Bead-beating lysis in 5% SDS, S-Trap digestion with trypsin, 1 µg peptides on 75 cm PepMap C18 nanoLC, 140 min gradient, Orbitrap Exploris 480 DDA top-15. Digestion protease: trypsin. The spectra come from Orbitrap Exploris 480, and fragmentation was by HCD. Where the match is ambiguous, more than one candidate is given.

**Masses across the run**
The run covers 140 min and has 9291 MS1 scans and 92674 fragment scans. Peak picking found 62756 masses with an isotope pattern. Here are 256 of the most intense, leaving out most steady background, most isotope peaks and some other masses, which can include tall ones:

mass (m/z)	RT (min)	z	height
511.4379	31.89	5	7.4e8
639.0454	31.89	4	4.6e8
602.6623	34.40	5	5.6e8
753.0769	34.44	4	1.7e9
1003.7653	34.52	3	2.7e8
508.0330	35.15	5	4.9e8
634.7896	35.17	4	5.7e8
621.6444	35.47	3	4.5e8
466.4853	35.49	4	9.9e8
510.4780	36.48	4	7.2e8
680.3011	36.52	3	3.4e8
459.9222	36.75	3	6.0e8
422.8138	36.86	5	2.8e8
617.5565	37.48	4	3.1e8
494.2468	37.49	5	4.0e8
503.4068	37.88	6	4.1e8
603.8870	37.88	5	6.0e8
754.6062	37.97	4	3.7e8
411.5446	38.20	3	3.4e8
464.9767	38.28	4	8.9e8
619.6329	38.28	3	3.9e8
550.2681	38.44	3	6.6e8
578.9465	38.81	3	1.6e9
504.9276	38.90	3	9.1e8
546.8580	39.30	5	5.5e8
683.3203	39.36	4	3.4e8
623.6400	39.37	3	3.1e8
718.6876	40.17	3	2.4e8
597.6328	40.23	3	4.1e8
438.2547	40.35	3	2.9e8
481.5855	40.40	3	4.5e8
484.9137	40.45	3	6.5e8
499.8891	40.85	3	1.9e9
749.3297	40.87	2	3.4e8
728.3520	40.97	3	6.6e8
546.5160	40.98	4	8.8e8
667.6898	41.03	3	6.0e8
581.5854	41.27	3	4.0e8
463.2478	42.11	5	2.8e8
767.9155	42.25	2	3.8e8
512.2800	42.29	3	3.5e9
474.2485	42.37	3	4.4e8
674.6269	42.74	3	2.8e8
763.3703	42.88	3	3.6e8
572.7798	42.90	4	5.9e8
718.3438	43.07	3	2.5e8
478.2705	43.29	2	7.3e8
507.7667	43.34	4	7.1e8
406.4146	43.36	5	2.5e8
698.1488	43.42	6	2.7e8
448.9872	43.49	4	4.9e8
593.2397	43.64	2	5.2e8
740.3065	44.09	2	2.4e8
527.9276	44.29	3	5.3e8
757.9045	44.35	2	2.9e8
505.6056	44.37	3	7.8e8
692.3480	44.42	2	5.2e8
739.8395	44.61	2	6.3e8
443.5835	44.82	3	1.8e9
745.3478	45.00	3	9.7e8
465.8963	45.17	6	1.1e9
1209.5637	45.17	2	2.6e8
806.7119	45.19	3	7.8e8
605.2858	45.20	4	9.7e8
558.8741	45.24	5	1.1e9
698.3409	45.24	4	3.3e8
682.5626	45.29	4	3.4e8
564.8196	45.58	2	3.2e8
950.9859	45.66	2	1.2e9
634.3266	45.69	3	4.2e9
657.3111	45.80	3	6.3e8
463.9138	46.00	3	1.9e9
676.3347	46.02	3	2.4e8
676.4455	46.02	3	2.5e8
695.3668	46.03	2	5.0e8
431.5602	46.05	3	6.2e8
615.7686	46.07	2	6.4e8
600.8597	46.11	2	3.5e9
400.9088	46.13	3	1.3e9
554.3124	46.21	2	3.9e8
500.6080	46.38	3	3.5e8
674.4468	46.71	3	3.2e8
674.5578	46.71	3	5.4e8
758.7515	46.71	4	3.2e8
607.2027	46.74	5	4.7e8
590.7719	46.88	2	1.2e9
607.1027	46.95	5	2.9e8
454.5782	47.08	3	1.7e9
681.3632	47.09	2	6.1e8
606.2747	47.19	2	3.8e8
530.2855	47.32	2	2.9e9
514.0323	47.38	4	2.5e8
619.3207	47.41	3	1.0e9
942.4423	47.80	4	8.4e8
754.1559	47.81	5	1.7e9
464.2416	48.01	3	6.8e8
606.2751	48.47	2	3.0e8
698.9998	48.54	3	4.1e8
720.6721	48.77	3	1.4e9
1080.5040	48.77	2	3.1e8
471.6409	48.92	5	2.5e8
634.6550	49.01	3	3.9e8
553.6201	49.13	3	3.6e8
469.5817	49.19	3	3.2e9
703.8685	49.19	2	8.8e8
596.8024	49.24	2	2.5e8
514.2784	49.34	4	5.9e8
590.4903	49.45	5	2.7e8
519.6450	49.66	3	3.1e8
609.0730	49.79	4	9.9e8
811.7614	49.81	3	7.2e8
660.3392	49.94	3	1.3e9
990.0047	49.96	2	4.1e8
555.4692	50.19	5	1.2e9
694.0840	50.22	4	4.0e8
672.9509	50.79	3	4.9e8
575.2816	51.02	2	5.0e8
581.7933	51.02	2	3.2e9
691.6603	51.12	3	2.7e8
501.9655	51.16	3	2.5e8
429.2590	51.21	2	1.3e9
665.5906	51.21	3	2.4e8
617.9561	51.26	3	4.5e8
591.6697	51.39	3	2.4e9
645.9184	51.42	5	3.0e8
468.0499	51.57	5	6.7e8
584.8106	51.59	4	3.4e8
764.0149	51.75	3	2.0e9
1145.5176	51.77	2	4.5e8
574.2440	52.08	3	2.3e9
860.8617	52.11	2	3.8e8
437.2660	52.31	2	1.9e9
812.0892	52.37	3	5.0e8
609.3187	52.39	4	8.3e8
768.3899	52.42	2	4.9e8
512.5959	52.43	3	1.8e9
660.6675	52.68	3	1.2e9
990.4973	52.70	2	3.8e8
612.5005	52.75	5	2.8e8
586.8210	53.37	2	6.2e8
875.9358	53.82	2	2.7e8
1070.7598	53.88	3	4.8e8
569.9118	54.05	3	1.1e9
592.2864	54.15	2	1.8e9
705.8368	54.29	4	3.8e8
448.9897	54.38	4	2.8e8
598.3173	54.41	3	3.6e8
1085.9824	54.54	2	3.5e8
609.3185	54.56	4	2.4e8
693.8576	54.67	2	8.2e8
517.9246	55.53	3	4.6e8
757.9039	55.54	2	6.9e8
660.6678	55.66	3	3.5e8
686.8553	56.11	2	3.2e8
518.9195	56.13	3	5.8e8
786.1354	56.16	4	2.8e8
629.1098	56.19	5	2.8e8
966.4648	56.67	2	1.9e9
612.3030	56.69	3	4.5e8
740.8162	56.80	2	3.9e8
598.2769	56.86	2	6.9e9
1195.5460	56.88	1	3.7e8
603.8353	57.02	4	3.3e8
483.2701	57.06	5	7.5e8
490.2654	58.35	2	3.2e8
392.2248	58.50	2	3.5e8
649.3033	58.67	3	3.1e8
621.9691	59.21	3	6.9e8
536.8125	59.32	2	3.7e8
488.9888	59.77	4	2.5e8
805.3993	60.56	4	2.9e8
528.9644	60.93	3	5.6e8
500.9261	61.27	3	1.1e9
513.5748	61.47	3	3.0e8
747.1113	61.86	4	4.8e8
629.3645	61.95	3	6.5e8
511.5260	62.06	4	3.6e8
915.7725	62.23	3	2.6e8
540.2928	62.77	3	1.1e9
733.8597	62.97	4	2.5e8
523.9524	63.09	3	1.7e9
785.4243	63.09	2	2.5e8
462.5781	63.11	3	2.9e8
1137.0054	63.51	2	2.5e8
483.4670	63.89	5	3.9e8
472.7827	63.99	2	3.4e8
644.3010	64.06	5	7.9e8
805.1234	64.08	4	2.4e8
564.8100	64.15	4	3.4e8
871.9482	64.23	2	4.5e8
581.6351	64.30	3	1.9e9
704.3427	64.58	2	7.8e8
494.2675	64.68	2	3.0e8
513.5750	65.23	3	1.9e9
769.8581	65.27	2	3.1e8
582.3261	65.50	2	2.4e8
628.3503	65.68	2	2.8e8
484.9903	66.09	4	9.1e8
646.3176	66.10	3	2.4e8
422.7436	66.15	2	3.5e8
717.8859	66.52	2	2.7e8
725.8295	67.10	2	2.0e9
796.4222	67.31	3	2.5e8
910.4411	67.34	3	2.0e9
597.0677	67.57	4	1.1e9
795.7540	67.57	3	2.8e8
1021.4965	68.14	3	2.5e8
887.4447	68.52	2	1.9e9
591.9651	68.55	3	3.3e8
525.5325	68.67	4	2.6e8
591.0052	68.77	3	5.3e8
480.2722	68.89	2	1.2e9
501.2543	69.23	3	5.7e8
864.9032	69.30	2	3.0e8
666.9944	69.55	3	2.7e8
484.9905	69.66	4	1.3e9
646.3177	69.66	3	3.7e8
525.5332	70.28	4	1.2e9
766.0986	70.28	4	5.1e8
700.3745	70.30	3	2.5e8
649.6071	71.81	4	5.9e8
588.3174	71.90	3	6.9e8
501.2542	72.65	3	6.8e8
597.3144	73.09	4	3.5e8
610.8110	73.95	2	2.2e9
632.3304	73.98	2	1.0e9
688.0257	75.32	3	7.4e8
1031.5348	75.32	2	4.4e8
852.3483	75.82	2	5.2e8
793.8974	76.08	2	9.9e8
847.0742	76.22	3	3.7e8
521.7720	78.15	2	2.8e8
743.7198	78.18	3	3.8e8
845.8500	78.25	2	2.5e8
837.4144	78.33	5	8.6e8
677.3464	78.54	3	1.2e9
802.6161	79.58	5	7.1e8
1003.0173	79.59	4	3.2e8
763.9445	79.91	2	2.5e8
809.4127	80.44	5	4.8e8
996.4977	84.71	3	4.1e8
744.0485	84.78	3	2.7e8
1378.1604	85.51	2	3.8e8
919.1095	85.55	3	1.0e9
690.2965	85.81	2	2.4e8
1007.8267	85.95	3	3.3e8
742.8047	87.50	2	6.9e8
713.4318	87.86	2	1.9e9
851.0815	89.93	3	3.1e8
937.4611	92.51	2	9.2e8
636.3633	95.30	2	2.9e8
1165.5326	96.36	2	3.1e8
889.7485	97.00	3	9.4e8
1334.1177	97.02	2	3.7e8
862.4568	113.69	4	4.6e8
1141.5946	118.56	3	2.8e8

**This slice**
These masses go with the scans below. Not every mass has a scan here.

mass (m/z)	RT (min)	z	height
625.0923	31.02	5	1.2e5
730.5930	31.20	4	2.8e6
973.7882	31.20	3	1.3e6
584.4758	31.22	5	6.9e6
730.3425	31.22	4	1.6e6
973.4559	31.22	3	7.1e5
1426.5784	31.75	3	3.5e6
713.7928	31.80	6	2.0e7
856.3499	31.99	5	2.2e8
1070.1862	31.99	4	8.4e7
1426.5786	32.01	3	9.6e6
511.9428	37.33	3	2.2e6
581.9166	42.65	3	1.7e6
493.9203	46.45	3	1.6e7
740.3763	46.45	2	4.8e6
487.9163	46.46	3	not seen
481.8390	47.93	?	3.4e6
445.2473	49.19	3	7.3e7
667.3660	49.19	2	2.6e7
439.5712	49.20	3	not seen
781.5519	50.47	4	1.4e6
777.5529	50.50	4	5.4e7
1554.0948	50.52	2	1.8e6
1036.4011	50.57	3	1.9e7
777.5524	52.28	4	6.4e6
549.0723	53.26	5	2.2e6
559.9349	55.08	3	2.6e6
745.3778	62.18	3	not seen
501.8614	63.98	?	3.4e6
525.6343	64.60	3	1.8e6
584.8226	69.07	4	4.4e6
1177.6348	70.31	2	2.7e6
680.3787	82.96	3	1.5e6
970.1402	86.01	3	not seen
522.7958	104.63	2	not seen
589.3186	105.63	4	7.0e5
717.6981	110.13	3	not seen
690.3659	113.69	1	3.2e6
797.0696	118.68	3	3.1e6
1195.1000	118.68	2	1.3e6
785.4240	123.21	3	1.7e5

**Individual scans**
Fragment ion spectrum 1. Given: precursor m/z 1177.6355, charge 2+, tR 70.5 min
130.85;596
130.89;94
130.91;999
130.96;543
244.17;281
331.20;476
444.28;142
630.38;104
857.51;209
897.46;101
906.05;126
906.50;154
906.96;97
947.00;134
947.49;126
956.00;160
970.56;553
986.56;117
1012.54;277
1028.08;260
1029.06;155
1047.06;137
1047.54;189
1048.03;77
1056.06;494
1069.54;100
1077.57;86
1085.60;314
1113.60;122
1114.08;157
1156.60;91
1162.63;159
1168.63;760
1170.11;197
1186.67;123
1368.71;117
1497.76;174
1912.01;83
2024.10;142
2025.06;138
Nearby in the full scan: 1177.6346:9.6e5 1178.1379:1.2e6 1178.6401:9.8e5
Peak identities:
  244.17 y2
  331.20 y3
  444.28 y4
  630.38 y6
  857.51 y9
  897.46 b17-H2O^2
  906.05 y17^2
  947.00 b18-H2O^2
  947.49 b18-NH3^2
  956.00 b18^2
  970.56 y18^2
  986.56 y10
  1012.54 b19^2
  1028.08 y19^2
  1047.06 b20-H2O^2
  1047.54 b20-NH3^2
  1056.06 b20^2
  1069.54 b9
  1168.63 parent-H2O^2
  1186.67 y12
  1368.71 b12
  1497.76 b13
  2024.10 b19
First choice: SPDDERKQIVTVEGGLSVISPK
Confidence in the match: firm

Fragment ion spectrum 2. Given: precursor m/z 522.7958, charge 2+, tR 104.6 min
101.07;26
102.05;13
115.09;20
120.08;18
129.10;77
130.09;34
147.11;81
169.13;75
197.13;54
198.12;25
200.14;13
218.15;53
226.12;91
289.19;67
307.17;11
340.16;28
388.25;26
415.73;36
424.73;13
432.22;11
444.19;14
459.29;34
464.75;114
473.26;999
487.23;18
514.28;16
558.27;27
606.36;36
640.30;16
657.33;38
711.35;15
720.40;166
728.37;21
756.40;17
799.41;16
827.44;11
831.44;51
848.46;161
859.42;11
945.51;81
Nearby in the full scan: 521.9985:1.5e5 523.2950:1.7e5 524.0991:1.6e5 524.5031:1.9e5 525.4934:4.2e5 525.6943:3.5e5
Peak identities:
  101.07 immonium Q
  120.08 immonium F
  129.10 y1-H2O
  130.09 y1-NH3
  147.11 y1
  169.13 a2
  197.13 b2
  198.12 internal PQ-CO
  200.14 y2-H2O
  218.15 y2
  226.12 internal PQ
  289.19 y3
  307.17 b3-H2O
  340.16 internal PQN
  388.25 y4
  424.73 y8^2
  432.22 internal NFAV
  459.29 y5
  464.75 y9-NH3^2
  473.26 y9^2
  487.23 internal PQNF
  514.28 parent-NH3^2
  558.27 internal PQNFA
  606.36 y6
  640.30 b6-NH3
  657.33 b6
  720.40 y7
  756.40 b7
  827.44 b8
  831.44 y8-NH3
  848.46 y8
  945.51 y9
First choice: VPQNFAVAAK
Confidence in the match: firm

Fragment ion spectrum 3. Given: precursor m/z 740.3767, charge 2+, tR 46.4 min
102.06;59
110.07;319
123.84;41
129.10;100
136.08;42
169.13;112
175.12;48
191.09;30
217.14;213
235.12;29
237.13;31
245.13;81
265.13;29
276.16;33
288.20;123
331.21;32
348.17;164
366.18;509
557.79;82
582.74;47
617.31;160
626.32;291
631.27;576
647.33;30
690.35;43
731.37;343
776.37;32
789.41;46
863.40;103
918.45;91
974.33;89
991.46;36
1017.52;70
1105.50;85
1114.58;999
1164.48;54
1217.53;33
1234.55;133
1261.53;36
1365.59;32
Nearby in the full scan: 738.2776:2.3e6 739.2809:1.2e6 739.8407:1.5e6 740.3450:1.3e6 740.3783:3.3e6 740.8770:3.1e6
Peak identities:
  102.06 a1
  110.07 immonium H
  175.12 y1
  235.12 internal HP
  237.13 internal VH
  331.21 y3
  348.17 b3-H2O
  366.18 b3
  557.79 y10^2
  617.31 y11-H2O^2
  626.32 y11^2
  690.35 y6
  731.37 parent-H2O^2
  789.41 y7
  918.45 y8
  1017.52 y9
  1114.58 y10
First choice: EVHPVEVTEEGVR
Confidence in the match: firm
Looks chimeric with: IMENQSEELEEK (2+, m/z 739.84): b2 245.13, y2 276.16, y5 647.33, y6 776.37, y7 863.40, y8 991.46, y9 1105.50, y10 1234.55, y11 1365.59

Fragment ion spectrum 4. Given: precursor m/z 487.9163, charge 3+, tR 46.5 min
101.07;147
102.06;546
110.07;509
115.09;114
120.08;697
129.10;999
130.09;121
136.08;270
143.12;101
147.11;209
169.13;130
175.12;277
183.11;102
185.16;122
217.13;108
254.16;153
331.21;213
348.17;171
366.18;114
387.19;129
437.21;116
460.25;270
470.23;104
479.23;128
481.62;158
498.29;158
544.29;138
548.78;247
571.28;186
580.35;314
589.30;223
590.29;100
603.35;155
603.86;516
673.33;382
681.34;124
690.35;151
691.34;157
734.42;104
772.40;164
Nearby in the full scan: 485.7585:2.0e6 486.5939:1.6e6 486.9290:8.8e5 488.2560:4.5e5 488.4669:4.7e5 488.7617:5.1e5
Peak identities: -
First choice: no reliable match

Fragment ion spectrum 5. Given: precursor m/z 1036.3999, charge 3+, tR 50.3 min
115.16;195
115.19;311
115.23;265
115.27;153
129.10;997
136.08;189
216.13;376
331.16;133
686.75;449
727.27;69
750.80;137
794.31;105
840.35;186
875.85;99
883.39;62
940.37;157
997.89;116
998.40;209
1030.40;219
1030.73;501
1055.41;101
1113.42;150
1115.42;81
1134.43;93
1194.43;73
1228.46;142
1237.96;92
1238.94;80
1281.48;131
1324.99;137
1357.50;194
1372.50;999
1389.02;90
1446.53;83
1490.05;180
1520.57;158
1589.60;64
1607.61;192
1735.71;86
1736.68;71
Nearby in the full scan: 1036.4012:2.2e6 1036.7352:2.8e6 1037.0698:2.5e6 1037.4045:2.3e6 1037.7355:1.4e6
Peak identities:
  136.08 immonium Y
  216.13 b2
  331.16 b3
  686.75 y10^2
  727.27 y5
  750.80 y11^2
  794.31 y12^2
  840.35 y6
  875.85 y13^2
  883.39 b8
  940.37 y14^2
  997.89 y15^2
  998.40 b9
  1030.40 parent-H2O^3
  1030.73 parent-NH3^3
  1055.41 y16^2
  1113.42 b10
  1115.42 y8
  1134.43 b19^2
  1194.43 y18^2
  1228.46 b11
  1237.96 y19^2
  1281.48 y20^2
  1324.99 y21^2
  1357.50 b12
  1372.50 y10
  1389.02 y22^2
  1446.53 y23^2
  1490.05 y24^2
  1520.57 b13
  1589.60 b14-H2O
  1607.61 b14
  1735.71 b15
First choice: KSDQSSSYDDDEYSKPC(cam)C(cam)DLC(cam)MC(cam)TR
Confidence in the match: firm

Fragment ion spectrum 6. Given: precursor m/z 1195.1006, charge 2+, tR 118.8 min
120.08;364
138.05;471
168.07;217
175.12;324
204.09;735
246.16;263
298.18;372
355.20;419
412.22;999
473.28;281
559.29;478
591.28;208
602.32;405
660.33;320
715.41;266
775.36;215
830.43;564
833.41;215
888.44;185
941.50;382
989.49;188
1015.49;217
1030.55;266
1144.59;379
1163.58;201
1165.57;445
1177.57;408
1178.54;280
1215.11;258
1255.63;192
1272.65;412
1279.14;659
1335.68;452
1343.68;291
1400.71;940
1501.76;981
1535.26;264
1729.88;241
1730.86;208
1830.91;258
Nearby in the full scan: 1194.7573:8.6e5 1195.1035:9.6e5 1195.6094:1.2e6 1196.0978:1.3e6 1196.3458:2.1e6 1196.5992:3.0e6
Peak identities:
  120.08 immonium F
  175.12 y1
  246.16 y2
  298.18 b3
  355.20 b4
  412.22 b5
  473.28 y4
  559.29 b6
  602.32 y5
  660.33 b7
  715.41 y6
  775.36 b8
  830.43 y7
  888.44 b9
  989.49 b10
  1030.55 y9
  1144.59 y10
  1255.63 y11-NH3
  1272.65 y11
  1343.68 y12
  1400.71 y13
  1501.76 y14
  1729.88 y16
  1830.91 y17
First choice: (ac)-AALGGFTDITGAQNSIDIENLAR
Confidence in the match: firm

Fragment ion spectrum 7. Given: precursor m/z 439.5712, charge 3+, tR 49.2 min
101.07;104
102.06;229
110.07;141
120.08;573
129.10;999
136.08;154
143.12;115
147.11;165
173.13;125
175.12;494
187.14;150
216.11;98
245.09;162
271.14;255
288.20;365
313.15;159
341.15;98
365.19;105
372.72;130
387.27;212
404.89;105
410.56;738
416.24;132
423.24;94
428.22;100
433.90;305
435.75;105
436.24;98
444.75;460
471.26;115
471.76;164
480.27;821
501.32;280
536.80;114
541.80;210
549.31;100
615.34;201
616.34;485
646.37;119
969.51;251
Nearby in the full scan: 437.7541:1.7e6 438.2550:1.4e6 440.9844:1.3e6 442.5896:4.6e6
Peak identities:
  120.08 immonium F
  175.12 y1
  245.09 b2
  288.20 y2
  341.15 b3-NH3
  372.72 y6^2
  387.27 y3
  416.24 y7^2
  433.90 parent-NH3^3
  435.75 y8-H2O^2
  436.24 y8-NH3^2
  444.75 y8^2
  471.26 y9-H2O^2
  471.76 y9-NH3^2
  480.27 y9^2
  501.32 y4
  536.80 y10^2
  616.34 y5
First choice: N(-nh3)FLAGSKDNVIR
Confidence in the match: fair

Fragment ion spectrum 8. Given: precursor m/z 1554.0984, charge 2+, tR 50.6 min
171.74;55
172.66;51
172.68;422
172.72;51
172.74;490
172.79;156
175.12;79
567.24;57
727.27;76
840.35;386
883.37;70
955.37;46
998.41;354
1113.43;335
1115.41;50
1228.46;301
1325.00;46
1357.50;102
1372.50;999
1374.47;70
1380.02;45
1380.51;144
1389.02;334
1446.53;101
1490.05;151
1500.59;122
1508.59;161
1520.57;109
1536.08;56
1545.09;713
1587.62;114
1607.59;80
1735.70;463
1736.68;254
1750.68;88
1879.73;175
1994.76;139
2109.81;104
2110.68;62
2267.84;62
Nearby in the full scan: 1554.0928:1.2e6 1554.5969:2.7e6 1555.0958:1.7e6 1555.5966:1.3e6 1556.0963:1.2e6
Same neutral mass as scan 5, in a different charge state and at about the same time. The peaks in common include that scan's y5, y6, y8, y10, y21^2, y22^2, y23^2 and y24^2.
Peak identities:
  175.12 y1
  567.24 y4
  727.27 y5
  840.35 y6
  883.37 b8
  955.37 y7
  998.41 b9
  1113.43 b10
  1115.41 y8
  1228.46 b11
  1325.00 y21^2
  1357.50 b12
  1372.50 y10
  1380.02 y22-H2O^2
  1380.51 y22-NH3^2
  1389.02 y22^2
  1446.53 y23^2
  1490.05 y24^2
  1500.59 y11
  1520.57 b13
  1545.09 parent-H2O^2
  1587.62 y12
  1607.59 b14
  1735.70 b15
  1750.68 y13
  1879.73 y14
  1994.76 y15
  2267.84 b19
First choice: KSDQSSSYDDDEYSKPC(cam)C(cam)DLC(cam)MC(cam)TR
Confidence in the match: firm

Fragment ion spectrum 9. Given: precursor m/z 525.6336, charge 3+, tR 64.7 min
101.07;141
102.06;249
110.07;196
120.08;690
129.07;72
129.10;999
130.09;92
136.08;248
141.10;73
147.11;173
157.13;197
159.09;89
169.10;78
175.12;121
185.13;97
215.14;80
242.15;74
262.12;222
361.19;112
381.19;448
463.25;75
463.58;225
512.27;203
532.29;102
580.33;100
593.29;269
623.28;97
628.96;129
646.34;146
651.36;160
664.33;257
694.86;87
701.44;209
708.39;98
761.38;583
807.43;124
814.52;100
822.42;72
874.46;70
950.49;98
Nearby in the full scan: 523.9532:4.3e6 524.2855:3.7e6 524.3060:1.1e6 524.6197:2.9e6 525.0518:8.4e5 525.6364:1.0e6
Peak identities:
  101.07 internal AG-CO
  120.08 immonium F
  129.07 internal AG
  129.10 y1-H2O
  130.09 y1-NH3
  141.10 internal PA-CO
  147.11 y1
  169.10 internal PA
  262.12 b2
  361.19 b3
  381.19 y9^2
  593.29 y7
  664.33 y8
  701.44 b6
  761.38 y9
  814.52 b7
  874.46 y10
First choice: FNVLKVIPAGSSSGAK
Confidence in the match: good

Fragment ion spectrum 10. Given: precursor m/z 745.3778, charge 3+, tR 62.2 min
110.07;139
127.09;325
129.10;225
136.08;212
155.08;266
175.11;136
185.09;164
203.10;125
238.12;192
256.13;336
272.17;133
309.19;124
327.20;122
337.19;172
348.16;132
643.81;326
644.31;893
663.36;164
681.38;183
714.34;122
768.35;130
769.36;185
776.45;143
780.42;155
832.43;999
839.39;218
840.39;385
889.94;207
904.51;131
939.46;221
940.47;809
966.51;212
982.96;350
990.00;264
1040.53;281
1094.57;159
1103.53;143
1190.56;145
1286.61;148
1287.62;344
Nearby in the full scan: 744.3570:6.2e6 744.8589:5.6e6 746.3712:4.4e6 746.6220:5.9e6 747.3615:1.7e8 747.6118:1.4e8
Peak identities:
  127.09 a2
  136.08 immonium Y
  155.08 b2
  238.12 b3-H2O
  256.13 b3
  272.17 y2
  337.19 b4-H2O
  681.38 y5
  832.43 y14^2
  889.94 y15^2
  940.47 y16^2
  966.51 y8
  990.00 y17^2
  1040.53 y18^2
  1094.57 y9
First choice: GPTVTDPNTEKQGEVFYVPR
Confidence in the match: good

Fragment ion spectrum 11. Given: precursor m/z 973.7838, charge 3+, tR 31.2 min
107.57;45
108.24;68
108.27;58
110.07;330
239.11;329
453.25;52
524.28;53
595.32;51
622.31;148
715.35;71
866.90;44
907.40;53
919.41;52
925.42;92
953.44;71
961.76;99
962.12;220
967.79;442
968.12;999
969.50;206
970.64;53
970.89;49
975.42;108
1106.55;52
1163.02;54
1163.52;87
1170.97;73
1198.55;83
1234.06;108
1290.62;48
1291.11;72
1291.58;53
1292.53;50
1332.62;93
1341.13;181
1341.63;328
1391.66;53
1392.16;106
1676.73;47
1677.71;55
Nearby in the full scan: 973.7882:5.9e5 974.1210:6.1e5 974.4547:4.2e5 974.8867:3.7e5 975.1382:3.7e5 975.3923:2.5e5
Peak identities:
  110.07 immonium H
  239.11 b2
  453.25 b4
  524.28 b5
  595.32 b6
  622.31 y10^2
  715.35 y12^2
  866.90 y15^2
  907.40 b18^2
  967.79 parent-H2O^3
  968.12 parent-NH3^3
  969.50 y8
  1106.55 y9
  1163.02 y21^2
  1163.52 y21^2 isotope
  1198.55 y22^2
  1234.06 y23^2
  1332.62 y25-NH3^2
  1341.13 y25^2
  1341.63 y11-NH3
  1391.66 y26^2
  1392.16 y26^2 isotope
  1676.73 b17
First choice: HTTIAASTSTTDTSDAN(deam)HHPTTEHEKK
Confidence in the match: good

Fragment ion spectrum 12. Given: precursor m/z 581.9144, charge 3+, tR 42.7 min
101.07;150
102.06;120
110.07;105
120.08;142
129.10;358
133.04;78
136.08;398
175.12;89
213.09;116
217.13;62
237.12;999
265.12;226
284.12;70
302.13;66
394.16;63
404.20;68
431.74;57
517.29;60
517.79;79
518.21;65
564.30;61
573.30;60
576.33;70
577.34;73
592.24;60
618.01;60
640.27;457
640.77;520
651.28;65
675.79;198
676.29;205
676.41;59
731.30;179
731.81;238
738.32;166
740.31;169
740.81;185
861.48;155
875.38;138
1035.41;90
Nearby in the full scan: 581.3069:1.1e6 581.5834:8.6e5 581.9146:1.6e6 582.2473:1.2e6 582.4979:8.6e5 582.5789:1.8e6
Peak identities:
  101.07 immonium Q
  110.07 immonium H
  120.08 immonium F
  133.04 immonium C(cam)
  136.08 immonium Y
  175.12 y1
  237.12 a2
  265.12 b2
  394.16 b3
  518.21 y8^2
  640.27 y10^2
  640.77 y10^2 isotope
  651.28 y5
  675.79 y11^2
  676.29 y11^2 isotope
  731.30 y12-H2O^2
  731.81 y12-NH3^2
  738.32 y6
  740.31 y12^2
  740.81 y12^2 isotope
  875.38 y7
  1035.41 y8
First choice: TYQ(deam)APFC(cam)HSTQC(cam)SR
Confidence in the match: firm

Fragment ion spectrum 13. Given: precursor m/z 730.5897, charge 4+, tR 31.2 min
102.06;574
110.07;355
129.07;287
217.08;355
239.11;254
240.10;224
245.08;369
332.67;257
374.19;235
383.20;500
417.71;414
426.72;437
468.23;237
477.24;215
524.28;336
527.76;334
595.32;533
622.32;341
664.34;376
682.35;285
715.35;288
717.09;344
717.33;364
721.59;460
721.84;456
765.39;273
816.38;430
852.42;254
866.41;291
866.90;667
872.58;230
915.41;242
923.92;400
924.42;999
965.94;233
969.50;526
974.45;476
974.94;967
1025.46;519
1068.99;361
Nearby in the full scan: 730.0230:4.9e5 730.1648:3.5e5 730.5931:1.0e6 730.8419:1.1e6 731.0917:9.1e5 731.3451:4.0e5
Same neutral mass as scan 11, in a different charge state and at about the same time. Shared peaks include scan 11's b2, b5, b6, y8, y10^2, y12^2 and y15^2.
Peak identities:
  102.06 immonium E
  110.07 immonium H
  217.08 internal TD
  239.11 b2
  332.67 b7-H2O^2
  383.20 b8-H2O^2
  426.72 b9-H2O^2
  477.24 y12^3
  524.28 b5
  527.76 b11-H2O^2
  595.32 b6
  622.32 y10^2
  664.34 b7-H2O
  682.35 b7
  715.35 y12^2
  765.39 b8-H2O
  816.38 y14^2
  852.42 b9-H2O
  866.90 y15^2
  915.41 y16-H2O^2
  924.42 y16^2
  965.94 y17-H2O^2
  969.50 y8
  974.94 y17^2
  1025.46 y18^2
  1068.99 y19^2
First choice: HTTIAASTSTTDTSDAN(deam)HHPTTEHEKK
Confidence in the match: good

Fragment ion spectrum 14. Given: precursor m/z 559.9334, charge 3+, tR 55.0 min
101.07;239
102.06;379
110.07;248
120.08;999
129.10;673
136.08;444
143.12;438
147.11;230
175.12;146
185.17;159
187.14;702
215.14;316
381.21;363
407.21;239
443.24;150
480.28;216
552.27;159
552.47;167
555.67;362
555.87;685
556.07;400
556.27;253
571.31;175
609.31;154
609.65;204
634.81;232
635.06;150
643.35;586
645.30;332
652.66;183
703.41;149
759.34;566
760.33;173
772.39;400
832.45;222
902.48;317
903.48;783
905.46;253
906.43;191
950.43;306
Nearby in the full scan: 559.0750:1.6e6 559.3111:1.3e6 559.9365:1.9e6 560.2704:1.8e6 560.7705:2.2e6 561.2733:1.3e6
Peak identities:
  101.07 immonium Q
  102.06 immonium E
  120.08 immonium F
  129.10 y1-H2O
  136.08 immonium Y
  147.11 y1
  381.21 y3
  443.24 b4
  480.28 y4
  643.35 y5
  645.30 b6
  759.34 b7
  772.39 y6
First choice: ARSQSDNFEYVSFK
Confidence in the match: firm

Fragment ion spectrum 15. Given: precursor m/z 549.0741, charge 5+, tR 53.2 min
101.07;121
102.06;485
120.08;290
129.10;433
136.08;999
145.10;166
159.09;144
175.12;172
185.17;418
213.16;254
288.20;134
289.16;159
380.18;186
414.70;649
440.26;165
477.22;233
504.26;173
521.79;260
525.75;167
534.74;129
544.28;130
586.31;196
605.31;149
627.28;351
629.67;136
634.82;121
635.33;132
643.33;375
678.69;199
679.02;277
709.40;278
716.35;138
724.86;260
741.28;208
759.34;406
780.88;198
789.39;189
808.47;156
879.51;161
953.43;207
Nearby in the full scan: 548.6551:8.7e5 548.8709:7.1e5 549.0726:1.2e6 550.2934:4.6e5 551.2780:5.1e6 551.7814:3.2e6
Peak identities:
  101.07 immonium Q
  102.06 immonium E
  136.08 immonium Y
  175.12 y1
  185.17 a2
  213.16 b2
  440.26 y7^2
  477.22 b9^2
  521.79 y8^2
  525.75 b10^2
  586.31 y9^2
  605.31 b6-H2O
  634.82 y10-NH3^2
  635.33 y10-NH3^2 isotope
  643.33 y10^2
  709.40 y5
  716.35 y11-NH3^2
  724.86 y11^2
  780.88 y12-NH3^2
  789.39 y12^2
  808.47 y6
  879.51 y7
  953.43 b9
First choice: LVASDHQDSPLEYNEYAVYDKKR via the M+1 peak
Confidence in the match: firm

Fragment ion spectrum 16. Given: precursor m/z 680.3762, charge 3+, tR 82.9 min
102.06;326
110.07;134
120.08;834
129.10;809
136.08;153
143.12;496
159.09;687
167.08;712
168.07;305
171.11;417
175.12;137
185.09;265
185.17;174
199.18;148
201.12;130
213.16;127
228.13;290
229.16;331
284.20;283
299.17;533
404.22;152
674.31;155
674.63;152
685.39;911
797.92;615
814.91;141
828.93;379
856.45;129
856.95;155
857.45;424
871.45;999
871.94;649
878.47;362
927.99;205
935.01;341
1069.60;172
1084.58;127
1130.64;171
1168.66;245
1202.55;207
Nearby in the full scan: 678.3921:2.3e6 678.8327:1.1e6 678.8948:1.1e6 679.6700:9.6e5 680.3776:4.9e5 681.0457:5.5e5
Peak identities:
  102.06 immonium E
  129.10 y1-H2O
  143.12 a2
  159.09 immonium W
  171.11 b2
  284.20 b3
  404.22 y4
  685.39 y7
  828.93 y15^2
  878.47 y16^2
  935.01 y17^2
  1069.60 b10
  1084.58 y10
  1168.66 b11
First choice: AVIVSEVEKNVWPAIAEGK
Confidence in the match: good

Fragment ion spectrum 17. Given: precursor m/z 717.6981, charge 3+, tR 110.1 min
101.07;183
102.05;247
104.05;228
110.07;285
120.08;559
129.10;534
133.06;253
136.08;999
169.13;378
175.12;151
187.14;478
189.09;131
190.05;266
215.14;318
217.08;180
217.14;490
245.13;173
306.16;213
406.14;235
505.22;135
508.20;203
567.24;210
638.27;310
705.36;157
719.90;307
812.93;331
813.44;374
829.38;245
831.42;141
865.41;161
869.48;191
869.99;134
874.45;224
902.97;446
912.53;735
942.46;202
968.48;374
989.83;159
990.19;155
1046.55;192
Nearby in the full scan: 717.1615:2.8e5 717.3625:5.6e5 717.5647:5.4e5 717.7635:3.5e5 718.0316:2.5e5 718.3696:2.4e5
Peak identities: -
First choice: unknown

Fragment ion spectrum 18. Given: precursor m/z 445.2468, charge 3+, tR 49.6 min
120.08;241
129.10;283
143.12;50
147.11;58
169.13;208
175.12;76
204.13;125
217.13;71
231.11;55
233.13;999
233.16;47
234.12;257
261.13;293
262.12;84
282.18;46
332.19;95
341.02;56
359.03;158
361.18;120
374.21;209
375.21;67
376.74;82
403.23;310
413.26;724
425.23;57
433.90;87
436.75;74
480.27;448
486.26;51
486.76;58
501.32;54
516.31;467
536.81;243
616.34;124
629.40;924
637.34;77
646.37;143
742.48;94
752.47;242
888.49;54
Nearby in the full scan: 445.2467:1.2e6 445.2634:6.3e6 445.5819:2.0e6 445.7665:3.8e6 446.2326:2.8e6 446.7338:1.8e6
Peak identities:
  120.08 immonium F
  175.12 y1
  234.12 a2
  262.12 b2
  375.21 b3
  480.27 y9^2
  501.32 y4
  536.81 y10^2
  616.34 y5
  888.49 y8
First choice: NFLAGSKDNVIR
Confidence in the match: firm

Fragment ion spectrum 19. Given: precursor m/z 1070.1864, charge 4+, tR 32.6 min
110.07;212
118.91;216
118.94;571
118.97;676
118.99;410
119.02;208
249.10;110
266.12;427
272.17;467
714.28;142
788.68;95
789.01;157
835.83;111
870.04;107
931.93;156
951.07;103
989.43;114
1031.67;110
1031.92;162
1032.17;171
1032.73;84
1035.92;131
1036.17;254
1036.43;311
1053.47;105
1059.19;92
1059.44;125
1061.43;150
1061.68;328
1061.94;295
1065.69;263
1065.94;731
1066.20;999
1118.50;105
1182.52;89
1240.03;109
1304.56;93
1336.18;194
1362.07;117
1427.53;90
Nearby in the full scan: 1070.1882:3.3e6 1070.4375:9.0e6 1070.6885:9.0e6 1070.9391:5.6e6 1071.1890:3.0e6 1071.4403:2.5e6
Peak identities:
  110.07 immonium H
  249.10 b2-NH3
  266.12 b2
  272.17 y2
  714.28 b12^2
  788.68 y20^3
  789.01 y20^3 isotope
  835.83 b14^2
  870.04 y22^3
  931.93 y16^2
  951.07 y24^3
  989.43 y17^2
  1035.92 y35^4
  1036.17 y35^4 isotope
  1036.43 b9-H2O
  1053.47 y18^2
  1065.69 parent-H2O^4
  1065.94 parent-NH3^4
  1066.20 parent-NH3^4 isotope
  1182.52 y20^2
  1240.03 y21^2
  1304.56 y22^2
  1336.18 b34^3
  1362.07 y23^2
  1427.53 b12
First choice: HQGKESEEEEEDQDEDEEQDKESQESEGSESQREPR
Confidence in the match: good

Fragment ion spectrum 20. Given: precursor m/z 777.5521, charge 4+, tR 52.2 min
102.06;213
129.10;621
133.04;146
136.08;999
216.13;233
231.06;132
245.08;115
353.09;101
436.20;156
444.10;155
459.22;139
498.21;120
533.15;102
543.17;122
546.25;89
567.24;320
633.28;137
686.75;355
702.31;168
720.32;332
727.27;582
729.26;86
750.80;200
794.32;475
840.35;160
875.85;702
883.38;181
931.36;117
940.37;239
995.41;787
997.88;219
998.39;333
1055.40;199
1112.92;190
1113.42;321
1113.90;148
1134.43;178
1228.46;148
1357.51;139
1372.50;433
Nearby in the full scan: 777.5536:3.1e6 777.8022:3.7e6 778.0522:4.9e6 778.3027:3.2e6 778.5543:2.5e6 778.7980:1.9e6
Same neutral mass as scan 5, at another charge, but 2 min later. Recurring here: scan 5's y10, y10^2, y11^2, y12^2, y13^2, y14^2, y15^2 and y16^2.
Peak identities:
  102.06 immonium E
  133.04 immonium C(cam)
  136.08 immonium Y
  216.13 b2
  231.06 internal DD
  245.08 internal DE
  436.20 y3
  459.22 b4
  533.15 internal PC(cam)C(cam)D
  546.25 b5
  567.24 y4
  633.28 b6
  686.75 y10^2
  702.31 b7-H2O
  720.32 b7
  727.27 y5
  750.80 y11^2
  794.32 y12^2
  840.35 y6
  875.85 y13^2
  883.38 b8
  931.36 y14-H2O^2
  940.37 y14^2
  997.88 y15^2
  998.39 y15^2 isotope
  1055.40 y16^2
  1112.92 y17^2
  1113.42 y17^2 isotope
  1134.43 b19^2
  1228.46 b11
  1357.51 b12
  1372.50 y10
First choice: KSDQSSSYDDDEYSKPC(cam)C(cam)DLC(cam)MC(cam)TR
Confidence in the match: firm

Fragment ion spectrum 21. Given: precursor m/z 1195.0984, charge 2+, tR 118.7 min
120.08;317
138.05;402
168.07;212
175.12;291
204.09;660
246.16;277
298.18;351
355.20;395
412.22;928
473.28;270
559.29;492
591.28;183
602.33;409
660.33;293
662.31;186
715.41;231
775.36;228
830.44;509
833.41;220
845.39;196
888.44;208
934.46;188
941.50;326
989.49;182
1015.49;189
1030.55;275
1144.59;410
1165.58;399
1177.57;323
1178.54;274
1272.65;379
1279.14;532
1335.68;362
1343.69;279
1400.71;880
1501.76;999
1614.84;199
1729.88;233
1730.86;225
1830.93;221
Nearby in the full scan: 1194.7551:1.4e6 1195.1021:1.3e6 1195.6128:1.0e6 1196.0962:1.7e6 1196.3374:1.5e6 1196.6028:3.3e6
The same precursor as scan 6 and at about the same time. Recurring here: scan 6's y9, y10, y11, y12, y13, y14, y16 and y17.
Peak identities:
  120.08 immonium F
  175.12 y1
  246.16 y2
  298.18 b3
  355.20 b4
  412.22 b5
  473.28 y4
  559.29 b6
  602.33 y5
  660.33 b7
  715.41 y6
  775.36 b8
  830.44 y7
  888.44 b9
  989.49 b10
  1030.55 y9
  1144.59 y10
  1272.65 y11
  1343.69 y12
  1400.71 y13
  1501.76 y14
  1614.84 y15
  1729.88 y16
  1830.93 y17
First choice: (ac)-AALGGFTDITGAQNSIDIENLAR
Confidence in the match: firm

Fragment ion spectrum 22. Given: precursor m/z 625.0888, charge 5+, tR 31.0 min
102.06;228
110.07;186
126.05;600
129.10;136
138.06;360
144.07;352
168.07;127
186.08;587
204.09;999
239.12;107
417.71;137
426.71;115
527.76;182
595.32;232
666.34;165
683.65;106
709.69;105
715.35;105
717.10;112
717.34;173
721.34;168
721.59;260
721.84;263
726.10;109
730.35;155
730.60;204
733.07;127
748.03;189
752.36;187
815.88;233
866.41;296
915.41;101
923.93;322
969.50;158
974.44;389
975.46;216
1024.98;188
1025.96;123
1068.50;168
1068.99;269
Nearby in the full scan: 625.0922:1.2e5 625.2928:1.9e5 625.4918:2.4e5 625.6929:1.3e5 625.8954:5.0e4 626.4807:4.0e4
Peak identities: -
First choice: no confident match

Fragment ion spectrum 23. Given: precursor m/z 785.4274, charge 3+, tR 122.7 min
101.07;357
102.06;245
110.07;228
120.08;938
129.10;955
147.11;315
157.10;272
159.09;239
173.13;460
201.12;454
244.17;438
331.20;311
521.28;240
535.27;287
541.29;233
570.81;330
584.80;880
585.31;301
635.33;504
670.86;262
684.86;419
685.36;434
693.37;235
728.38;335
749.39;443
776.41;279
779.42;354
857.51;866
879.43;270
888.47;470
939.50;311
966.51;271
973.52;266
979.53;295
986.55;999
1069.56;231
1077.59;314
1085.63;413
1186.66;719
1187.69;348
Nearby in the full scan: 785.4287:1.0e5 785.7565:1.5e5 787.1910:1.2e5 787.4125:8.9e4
The same neutral mass as scan 1, in a different charge state, but 52 min later. The peaks in common include scan 1's y2, y3, y9, y10 and y12.
Peak identities:
  101.07 immonium Q
  102.06 immonium E
  129.10 y1-H2O
  147.11 y1
  157.10 a2
  173.13 internal VT-CO
  201.12 internal VT
  244.17 y2
  331.20 y3
  535.27 b9^2
  584.80 b10^2
  635.33 b11^2
  684.86 b12^2
  685.36 b12^2 isotope
  749.39 b13^2
  779.42 parent-H2O^3
  857.51 y9
  986.55 y10
  1085.63 y11
  1186.66 y12
First choice: SPDDERKQIVTVEGGLSVISPK
Confidence in the match: good

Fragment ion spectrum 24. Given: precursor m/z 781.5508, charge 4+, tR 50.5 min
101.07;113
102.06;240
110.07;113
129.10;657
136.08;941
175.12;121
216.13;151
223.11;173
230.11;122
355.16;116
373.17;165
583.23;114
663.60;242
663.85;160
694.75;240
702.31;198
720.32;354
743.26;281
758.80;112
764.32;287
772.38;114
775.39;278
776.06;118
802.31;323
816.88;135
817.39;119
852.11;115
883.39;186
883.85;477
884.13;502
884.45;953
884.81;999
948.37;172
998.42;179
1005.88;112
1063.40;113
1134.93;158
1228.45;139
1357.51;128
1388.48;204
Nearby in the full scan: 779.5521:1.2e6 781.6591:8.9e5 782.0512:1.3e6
Against scan 8, the neutral mass is about 15.99 Da heavier. Recurring here: that scan's b8, b9, b11, b12 and y1. Moved by the same mass: scan 8's y4 to 583.23, y5 to 743.26, y10 to 1388.48.
Peak identities:
  101.07 immonium Q
  102.06 immonium E
  136.08 immonium Y
  175.12 y1
  216.13 b2
  230.11 b4^2
  583.23 y4
  694.75 y10^2
  702.31 b7-H2O
  720.32 b7
  743.26 y5
  758.80 y11^2
  802.31 y12^2
  883.39 b8
  883.85 y13^2
  948.37 y14^2
  998.42 b9
  1005.88 y15^2
  1063.40 y16^2
  1228.45 b11
  1357.51 b12
  1388.48 y10
First choice: KSDQSSSYDDDEYSKPC(cam)C(cam)DLC(cam)M(ox)C(cam)TR
Confidence in the match: firm

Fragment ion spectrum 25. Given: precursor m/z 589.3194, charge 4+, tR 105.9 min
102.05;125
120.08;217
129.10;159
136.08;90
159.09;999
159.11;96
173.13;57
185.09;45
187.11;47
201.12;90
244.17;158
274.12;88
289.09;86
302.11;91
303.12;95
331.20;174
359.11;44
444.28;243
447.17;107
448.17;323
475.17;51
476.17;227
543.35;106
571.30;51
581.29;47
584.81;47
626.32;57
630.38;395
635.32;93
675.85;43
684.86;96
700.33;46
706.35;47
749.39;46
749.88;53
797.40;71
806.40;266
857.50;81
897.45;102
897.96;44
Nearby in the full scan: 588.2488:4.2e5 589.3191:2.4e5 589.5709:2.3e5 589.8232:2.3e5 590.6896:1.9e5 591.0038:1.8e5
The same neutral mass as scan 1, in a different charge state, but 35 min later. Shared peaks include that scan's y2, y3, y4, y6 and y9.
Peak identities:
  102.05 immonium E
  129.10 y1-H2O
  185.09 b2
  244.17 y2
  331.20 y3
  444.28 y4
  543.35 y5
  584.81 b10^2
  626.32 b11-H2O^2
  630.38 y6
  635.32 b11^2
  675.85 b12-H2O^2
  684.86 b12^2
  749.39 b13^2
  797.40 b15-H2O^2
  806.40 b15^2
  857.50 y9
  897.45 b17-H2O^2
First choice: SPDDERKQIVTVEGGLSVISPK
Confidence in the match: firm

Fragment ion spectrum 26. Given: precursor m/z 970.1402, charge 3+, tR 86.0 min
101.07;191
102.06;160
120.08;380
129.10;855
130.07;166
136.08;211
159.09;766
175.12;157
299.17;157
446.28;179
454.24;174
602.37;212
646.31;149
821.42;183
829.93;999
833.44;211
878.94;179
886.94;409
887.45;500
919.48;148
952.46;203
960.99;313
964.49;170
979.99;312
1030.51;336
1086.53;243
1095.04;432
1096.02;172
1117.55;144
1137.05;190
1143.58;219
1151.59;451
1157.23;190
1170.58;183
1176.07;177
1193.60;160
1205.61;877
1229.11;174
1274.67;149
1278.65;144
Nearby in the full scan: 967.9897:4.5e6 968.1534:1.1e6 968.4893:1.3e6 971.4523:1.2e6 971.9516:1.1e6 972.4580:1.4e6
Peak identities:
  101.07 immonium Q
  102.06 a1
  120.08 immonium F
  159.09 immonium W
  175.12 y1
  299.17 internal AGVA
  446.28 y4
  454.24 internal PNNK
  602.37 y6
  821.42 y15-NH3^2
  829.93 y15^2
  833.44 y8
  886.94 y16^2
  887.45 y16^2 isotope
  979.99 y17^2
  1030.51 y18^2
  1086.53 y19-NH3^2
  1095.04 y19^2
  1151.59 y20^2
  1205.61 y11
First choice: ESEGGFIETWNPNNKPFQC(cam)AGVALSR
Confidence in the match: good

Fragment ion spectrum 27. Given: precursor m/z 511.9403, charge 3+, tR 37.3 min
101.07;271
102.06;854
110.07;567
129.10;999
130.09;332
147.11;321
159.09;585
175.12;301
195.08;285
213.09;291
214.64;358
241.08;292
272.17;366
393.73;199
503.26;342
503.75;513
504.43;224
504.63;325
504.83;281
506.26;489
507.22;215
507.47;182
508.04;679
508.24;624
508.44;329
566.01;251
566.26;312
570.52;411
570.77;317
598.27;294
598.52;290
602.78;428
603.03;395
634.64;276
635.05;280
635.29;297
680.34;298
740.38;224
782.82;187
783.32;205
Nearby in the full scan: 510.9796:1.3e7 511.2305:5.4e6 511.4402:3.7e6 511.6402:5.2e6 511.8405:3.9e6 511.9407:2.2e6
Peak identities:
  175.12 y1
  214.64 y3^2
  272.17 y2
  506.26 parent-NH3^3
  740.38 b8
First choice: PAGRPFGGPPGDRPR
Confidence in the match: fair

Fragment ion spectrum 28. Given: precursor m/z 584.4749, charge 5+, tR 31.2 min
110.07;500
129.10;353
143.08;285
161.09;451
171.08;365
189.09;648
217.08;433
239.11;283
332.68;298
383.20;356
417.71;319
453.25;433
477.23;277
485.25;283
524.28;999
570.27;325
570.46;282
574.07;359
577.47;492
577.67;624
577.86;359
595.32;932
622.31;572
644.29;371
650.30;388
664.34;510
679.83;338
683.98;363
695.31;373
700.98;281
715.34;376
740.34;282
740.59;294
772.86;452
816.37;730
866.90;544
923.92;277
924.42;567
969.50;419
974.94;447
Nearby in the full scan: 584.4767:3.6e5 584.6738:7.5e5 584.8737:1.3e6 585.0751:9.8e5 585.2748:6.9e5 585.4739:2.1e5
Relative to scan 11, the neutral mass is about 0.99 Da lighter. The peaks in common include scan 11's b2, b4, b5, b6, y8 and y10^2.
Peak identities:
  110.07 immonium H
  129.10 y1-H2O
  239.11 b2
  332.68 b7-H2O^2
  383.20 b8-H2O^2
  453.25 b4
  477.23 b10-H2O^2
  485.25 y8^2
  524.28 b5
  595.32 b6
  622.31 y10^2
  664.34 b7-H2O
  923.92 y16^2
  969.50 y8
First choice: HTTIAASTSTTDTSDANHHPTTEHEKK
Confidence in the match: good

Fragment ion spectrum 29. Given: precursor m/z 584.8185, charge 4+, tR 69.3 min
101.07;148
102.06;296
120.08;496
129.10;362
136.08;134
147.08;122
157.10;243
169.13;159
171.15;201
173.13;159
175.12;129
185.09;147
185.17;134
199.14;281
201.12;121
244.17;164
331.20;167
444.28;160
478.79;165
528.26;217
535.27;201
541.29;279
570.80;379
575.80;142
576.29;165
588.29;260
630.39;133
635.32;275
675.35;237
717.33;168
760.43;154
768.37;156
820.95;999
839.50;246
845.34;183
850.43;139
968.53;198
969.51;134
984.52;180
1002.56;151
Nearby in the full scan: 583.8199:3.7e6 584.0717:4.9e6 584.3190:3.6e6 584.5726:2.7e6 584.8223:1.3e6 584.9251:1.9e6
Peak identities: -
First choice: none found

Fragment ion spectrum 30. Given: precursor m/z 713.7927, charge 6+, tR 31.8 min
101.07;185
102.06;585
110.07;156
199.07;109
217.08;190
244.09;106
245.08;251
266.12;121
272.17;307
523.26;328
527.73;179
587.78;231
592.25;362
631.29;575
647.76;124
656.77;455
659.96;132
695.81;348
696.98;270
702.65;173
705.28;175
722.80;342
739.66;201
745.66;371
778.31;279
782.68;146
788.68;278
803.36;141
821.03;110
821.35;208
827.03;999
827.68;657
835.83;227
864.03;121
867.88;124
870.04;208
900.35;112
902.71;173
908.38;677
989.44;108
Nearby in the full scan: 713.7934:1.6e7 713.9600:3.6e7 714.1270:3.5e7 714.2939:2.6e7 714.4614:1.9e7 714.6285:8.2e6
Same neutral mass as scan 19, in a different charge state. The peaks in common include that scan's b2, b14^2, y2, y17^2, y20^3 and y22^3.
Peak identities:
  101.07 immonium Q
  102.06 immonium E
  110.07 immonium H
  199.07 internal ES-H2O
  217.08 internal ES
  244.09 internal DQ
  245.08 internal ED
  266.12 b2
  272.17 y2
  523.26 y9^2
  527.73 b9^2
  587.78 y10^2
  592.25 b10^2
  631.29 y11^2
  647.76 b11-H2O^2
  656.77 b11^2
  659.96 y17^3
  695.81 y12^2
  702.65 y18^3
  705.28 b12-H2O^2
  745.66 y19^3
  778.31 b13^2
  788.68 y20^3
  803.36 y14^2
  827.03 y21^3
  835.83 b14^2
  867.88 y15^2
  870.04 y22^3
  900.35 b15^2
  908.38 y23^3
  989.44 y17^2
First choice: HQGKESEEEEEDQDEDEEQDKESQESEGSESQREPR
Confidence in the match: firm

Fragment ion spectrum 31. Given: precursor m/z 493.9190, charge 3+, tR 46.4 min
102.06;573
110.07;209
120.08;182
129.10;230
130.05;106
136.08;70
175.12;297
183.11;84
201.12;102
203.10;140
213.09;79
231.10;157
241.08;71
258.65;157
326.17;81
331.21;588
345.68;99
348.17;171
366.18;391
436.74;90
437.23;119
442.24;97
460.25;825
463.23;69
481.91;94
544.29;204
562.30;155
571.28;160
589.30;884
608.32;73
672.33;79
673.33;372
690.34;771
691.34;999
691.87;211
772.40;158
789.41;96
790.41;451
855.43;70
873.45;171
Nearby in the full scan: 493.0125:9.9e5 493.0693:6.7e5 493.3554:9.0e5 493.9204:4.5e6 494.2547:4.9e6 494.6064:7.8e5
The same neutral mass as scan 3, at another charge and at about the same time. Recurring here: that scan's b3, y1, y3, y6 and y7.
Peak identities:
  102.06 a1
  110.07 immonium H
  175.12 y1
  201.12 a2
  203.10 internal TE-CO
  213.09 internal TE-H2O
  231.10 internal TE
  326.17 internal PVE
  331.21 y3
  345.68 y6^2
  348.17 b3-H2O
  366.18 b3
  437.23 b8-H2O^2
  442.24 y4-H2O
  460.25 y4
  463.23 b4
  544.29 b5-H2O
  562.30 b5
  571.28 y5-H2O
  589.30 y5
  672.33 y6-H2O
  673.33 b6-H2O
  690.34 y6
  691.34 b6
  772.40 b7-H2O
  789.41 y7
  790.41 b7
  873.45 b8-H2O
First choice: EVHPVEVTEEGVR
Confidence in the match: firm

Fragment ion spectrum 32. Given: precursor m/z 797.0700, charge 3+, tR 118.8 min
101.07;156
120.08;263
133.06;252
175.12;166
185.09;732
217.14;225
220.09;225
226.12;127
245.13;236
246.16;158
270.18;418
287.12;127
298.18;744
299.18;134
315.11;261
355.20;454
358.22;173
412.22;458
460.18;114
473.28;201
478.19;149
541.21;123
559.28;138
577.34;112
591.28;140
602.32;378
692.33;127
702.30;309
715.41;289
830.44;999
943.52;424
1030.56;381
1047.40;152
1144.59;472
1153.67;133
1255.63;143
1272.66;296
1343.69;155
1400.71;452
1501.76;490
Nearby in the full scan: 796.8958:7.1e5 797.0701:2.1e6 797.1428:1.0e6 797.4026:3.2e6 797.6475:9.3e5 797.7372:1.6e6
The same neutral mass as scan 6, in a different charge state and at about the same time. The peaks in common include that scan's y6, y7, y9, y10, y11, y12, y13 and y14.
Peak identities:
  101.07 immonium Q
  120.08 immonium F
  175.12 y1
  185.09 b2
  246.16 y2
  270.18 a3
  298.18 b3
  355.20 b4
  412.22 b5
  473.28 y4
  559.28 b6
  602.32 y5
  715.41 y6
  830.44 y7
  943.52 y8
  1030.56 y9
  1144.59 y10
  1255.63 y11-NH3
  1272.66 y11
  1343.69 y12
  1400.71 y13
  1501.76 y14
First choice: (ac)-AALGGFTDITGAQNSIDIENLAR
Confidence in the match: firm

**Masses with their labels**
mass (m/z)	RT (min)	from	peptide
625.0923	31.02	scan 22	unknown
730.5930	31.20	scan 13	HTTIAASTSTTDTSDAN(deam)HHPTTEHEKK
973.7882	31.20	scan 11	HTTIAASTSTTDTSDAN(deam)HHPTTEHEKK
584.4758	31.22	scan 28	HTTIAASTSTTDTSDANHHPTTEHEKK
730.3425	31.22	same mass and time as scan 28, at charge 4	HTTIAASTSTTDTSDANHHPTTEHEKK
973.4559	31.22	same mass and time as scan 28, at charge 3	HTTIAASTSTTDTSDANHHPTTEHEKK
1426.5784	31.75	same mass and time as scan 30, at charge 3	HQGKESEEEEEDQDEDEEQDKESQESEGSESQREPR
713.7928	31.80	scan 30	HQGKESEEEEEDQDEDEEQDKESQESEGSESQREPR
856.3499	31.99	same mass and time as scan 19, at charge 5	HQGKESEEEEEDQDEDEEQDKESQESEGSESQREPR
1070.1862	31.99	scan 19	HQGKESEEEEEDQDEDEEQDKESQESEGSESQREPR
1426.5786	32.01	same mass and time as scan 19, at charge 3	HQGKESEEEEEDQDEDEEQDKESQESEGSESQREPR
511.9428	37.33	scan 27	PAGRPFGGPPGDRPR (uncertain)
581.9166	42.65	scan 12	TYQ(deam)APFC(cam)HSTQC(cam)SR
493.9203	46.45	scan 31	EVHPVEVTEEGVR
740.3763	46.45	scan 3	EVHPVEVTEEGVR
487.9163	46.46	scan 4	unknown
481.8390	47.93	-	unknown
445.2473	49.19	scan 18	NFLAGSKDNVIR
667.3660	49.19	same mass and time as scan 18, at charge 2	NFLAGSKDNVIR
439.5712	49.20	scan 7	N(-nh3)FLAGSKDNVIR (uncertain)
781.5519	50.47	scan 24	KSDQSSSYDDDEYSKPC(cam)C(cam)DLC(cam)M(ox)C(cam)TR
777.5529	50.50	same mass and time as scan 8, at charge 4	KSDQSSSYDDDEYSKPC(cam)C(cam)DLC(cam)MC(cam)TR
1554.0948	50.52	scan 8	KSDQSSSYDDDEYSKPC(cam)C(cam)DLC(cam)MC(cam)TR
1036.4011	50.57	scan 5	KSDQSSSYDDDEYSKPC(cam)C(cam)DLC(cam)MC(cam)TR
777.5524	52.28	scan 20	KSDQSSSYDDDEYSKPC(cam)C(cam)DLC(cam)MC(cam)TR
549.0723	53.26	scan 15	LVASDHQDSPLEYNEYAVYDKKR via the M+1 peak
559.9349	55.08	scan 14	ARSQSDNFEYVSFK
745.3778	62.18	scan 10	GPTVTDPNTEKQGEVFYVPR
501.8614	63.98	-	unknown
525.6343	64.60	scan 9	FNVLKVIPAGSSSGAK
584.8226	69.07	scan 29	unknown
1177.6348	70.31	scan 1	SPDDERKQIVTVEGGLSVISPK
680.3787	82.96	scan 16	AVIVSEVEKNVWPAIAEGK
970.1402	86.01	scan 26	ESEGGFIETWNPNNKPFQC(cam)AGVALSR
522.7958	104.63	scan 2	VPQNFAVAAK
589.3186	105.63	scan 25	SPDDERKQIVTVEGGLSVISPK
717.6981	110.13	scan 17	unknown
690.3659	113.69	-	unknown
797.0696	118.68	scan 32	(ac)-AALGGFTDITGAQNSIDIENLAR
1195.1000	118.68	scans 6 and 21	(ac)-AALGGFTDITGAQNSIDIENLAR
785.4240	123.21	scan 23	SPDDERKQIVTVEGGLSVISPK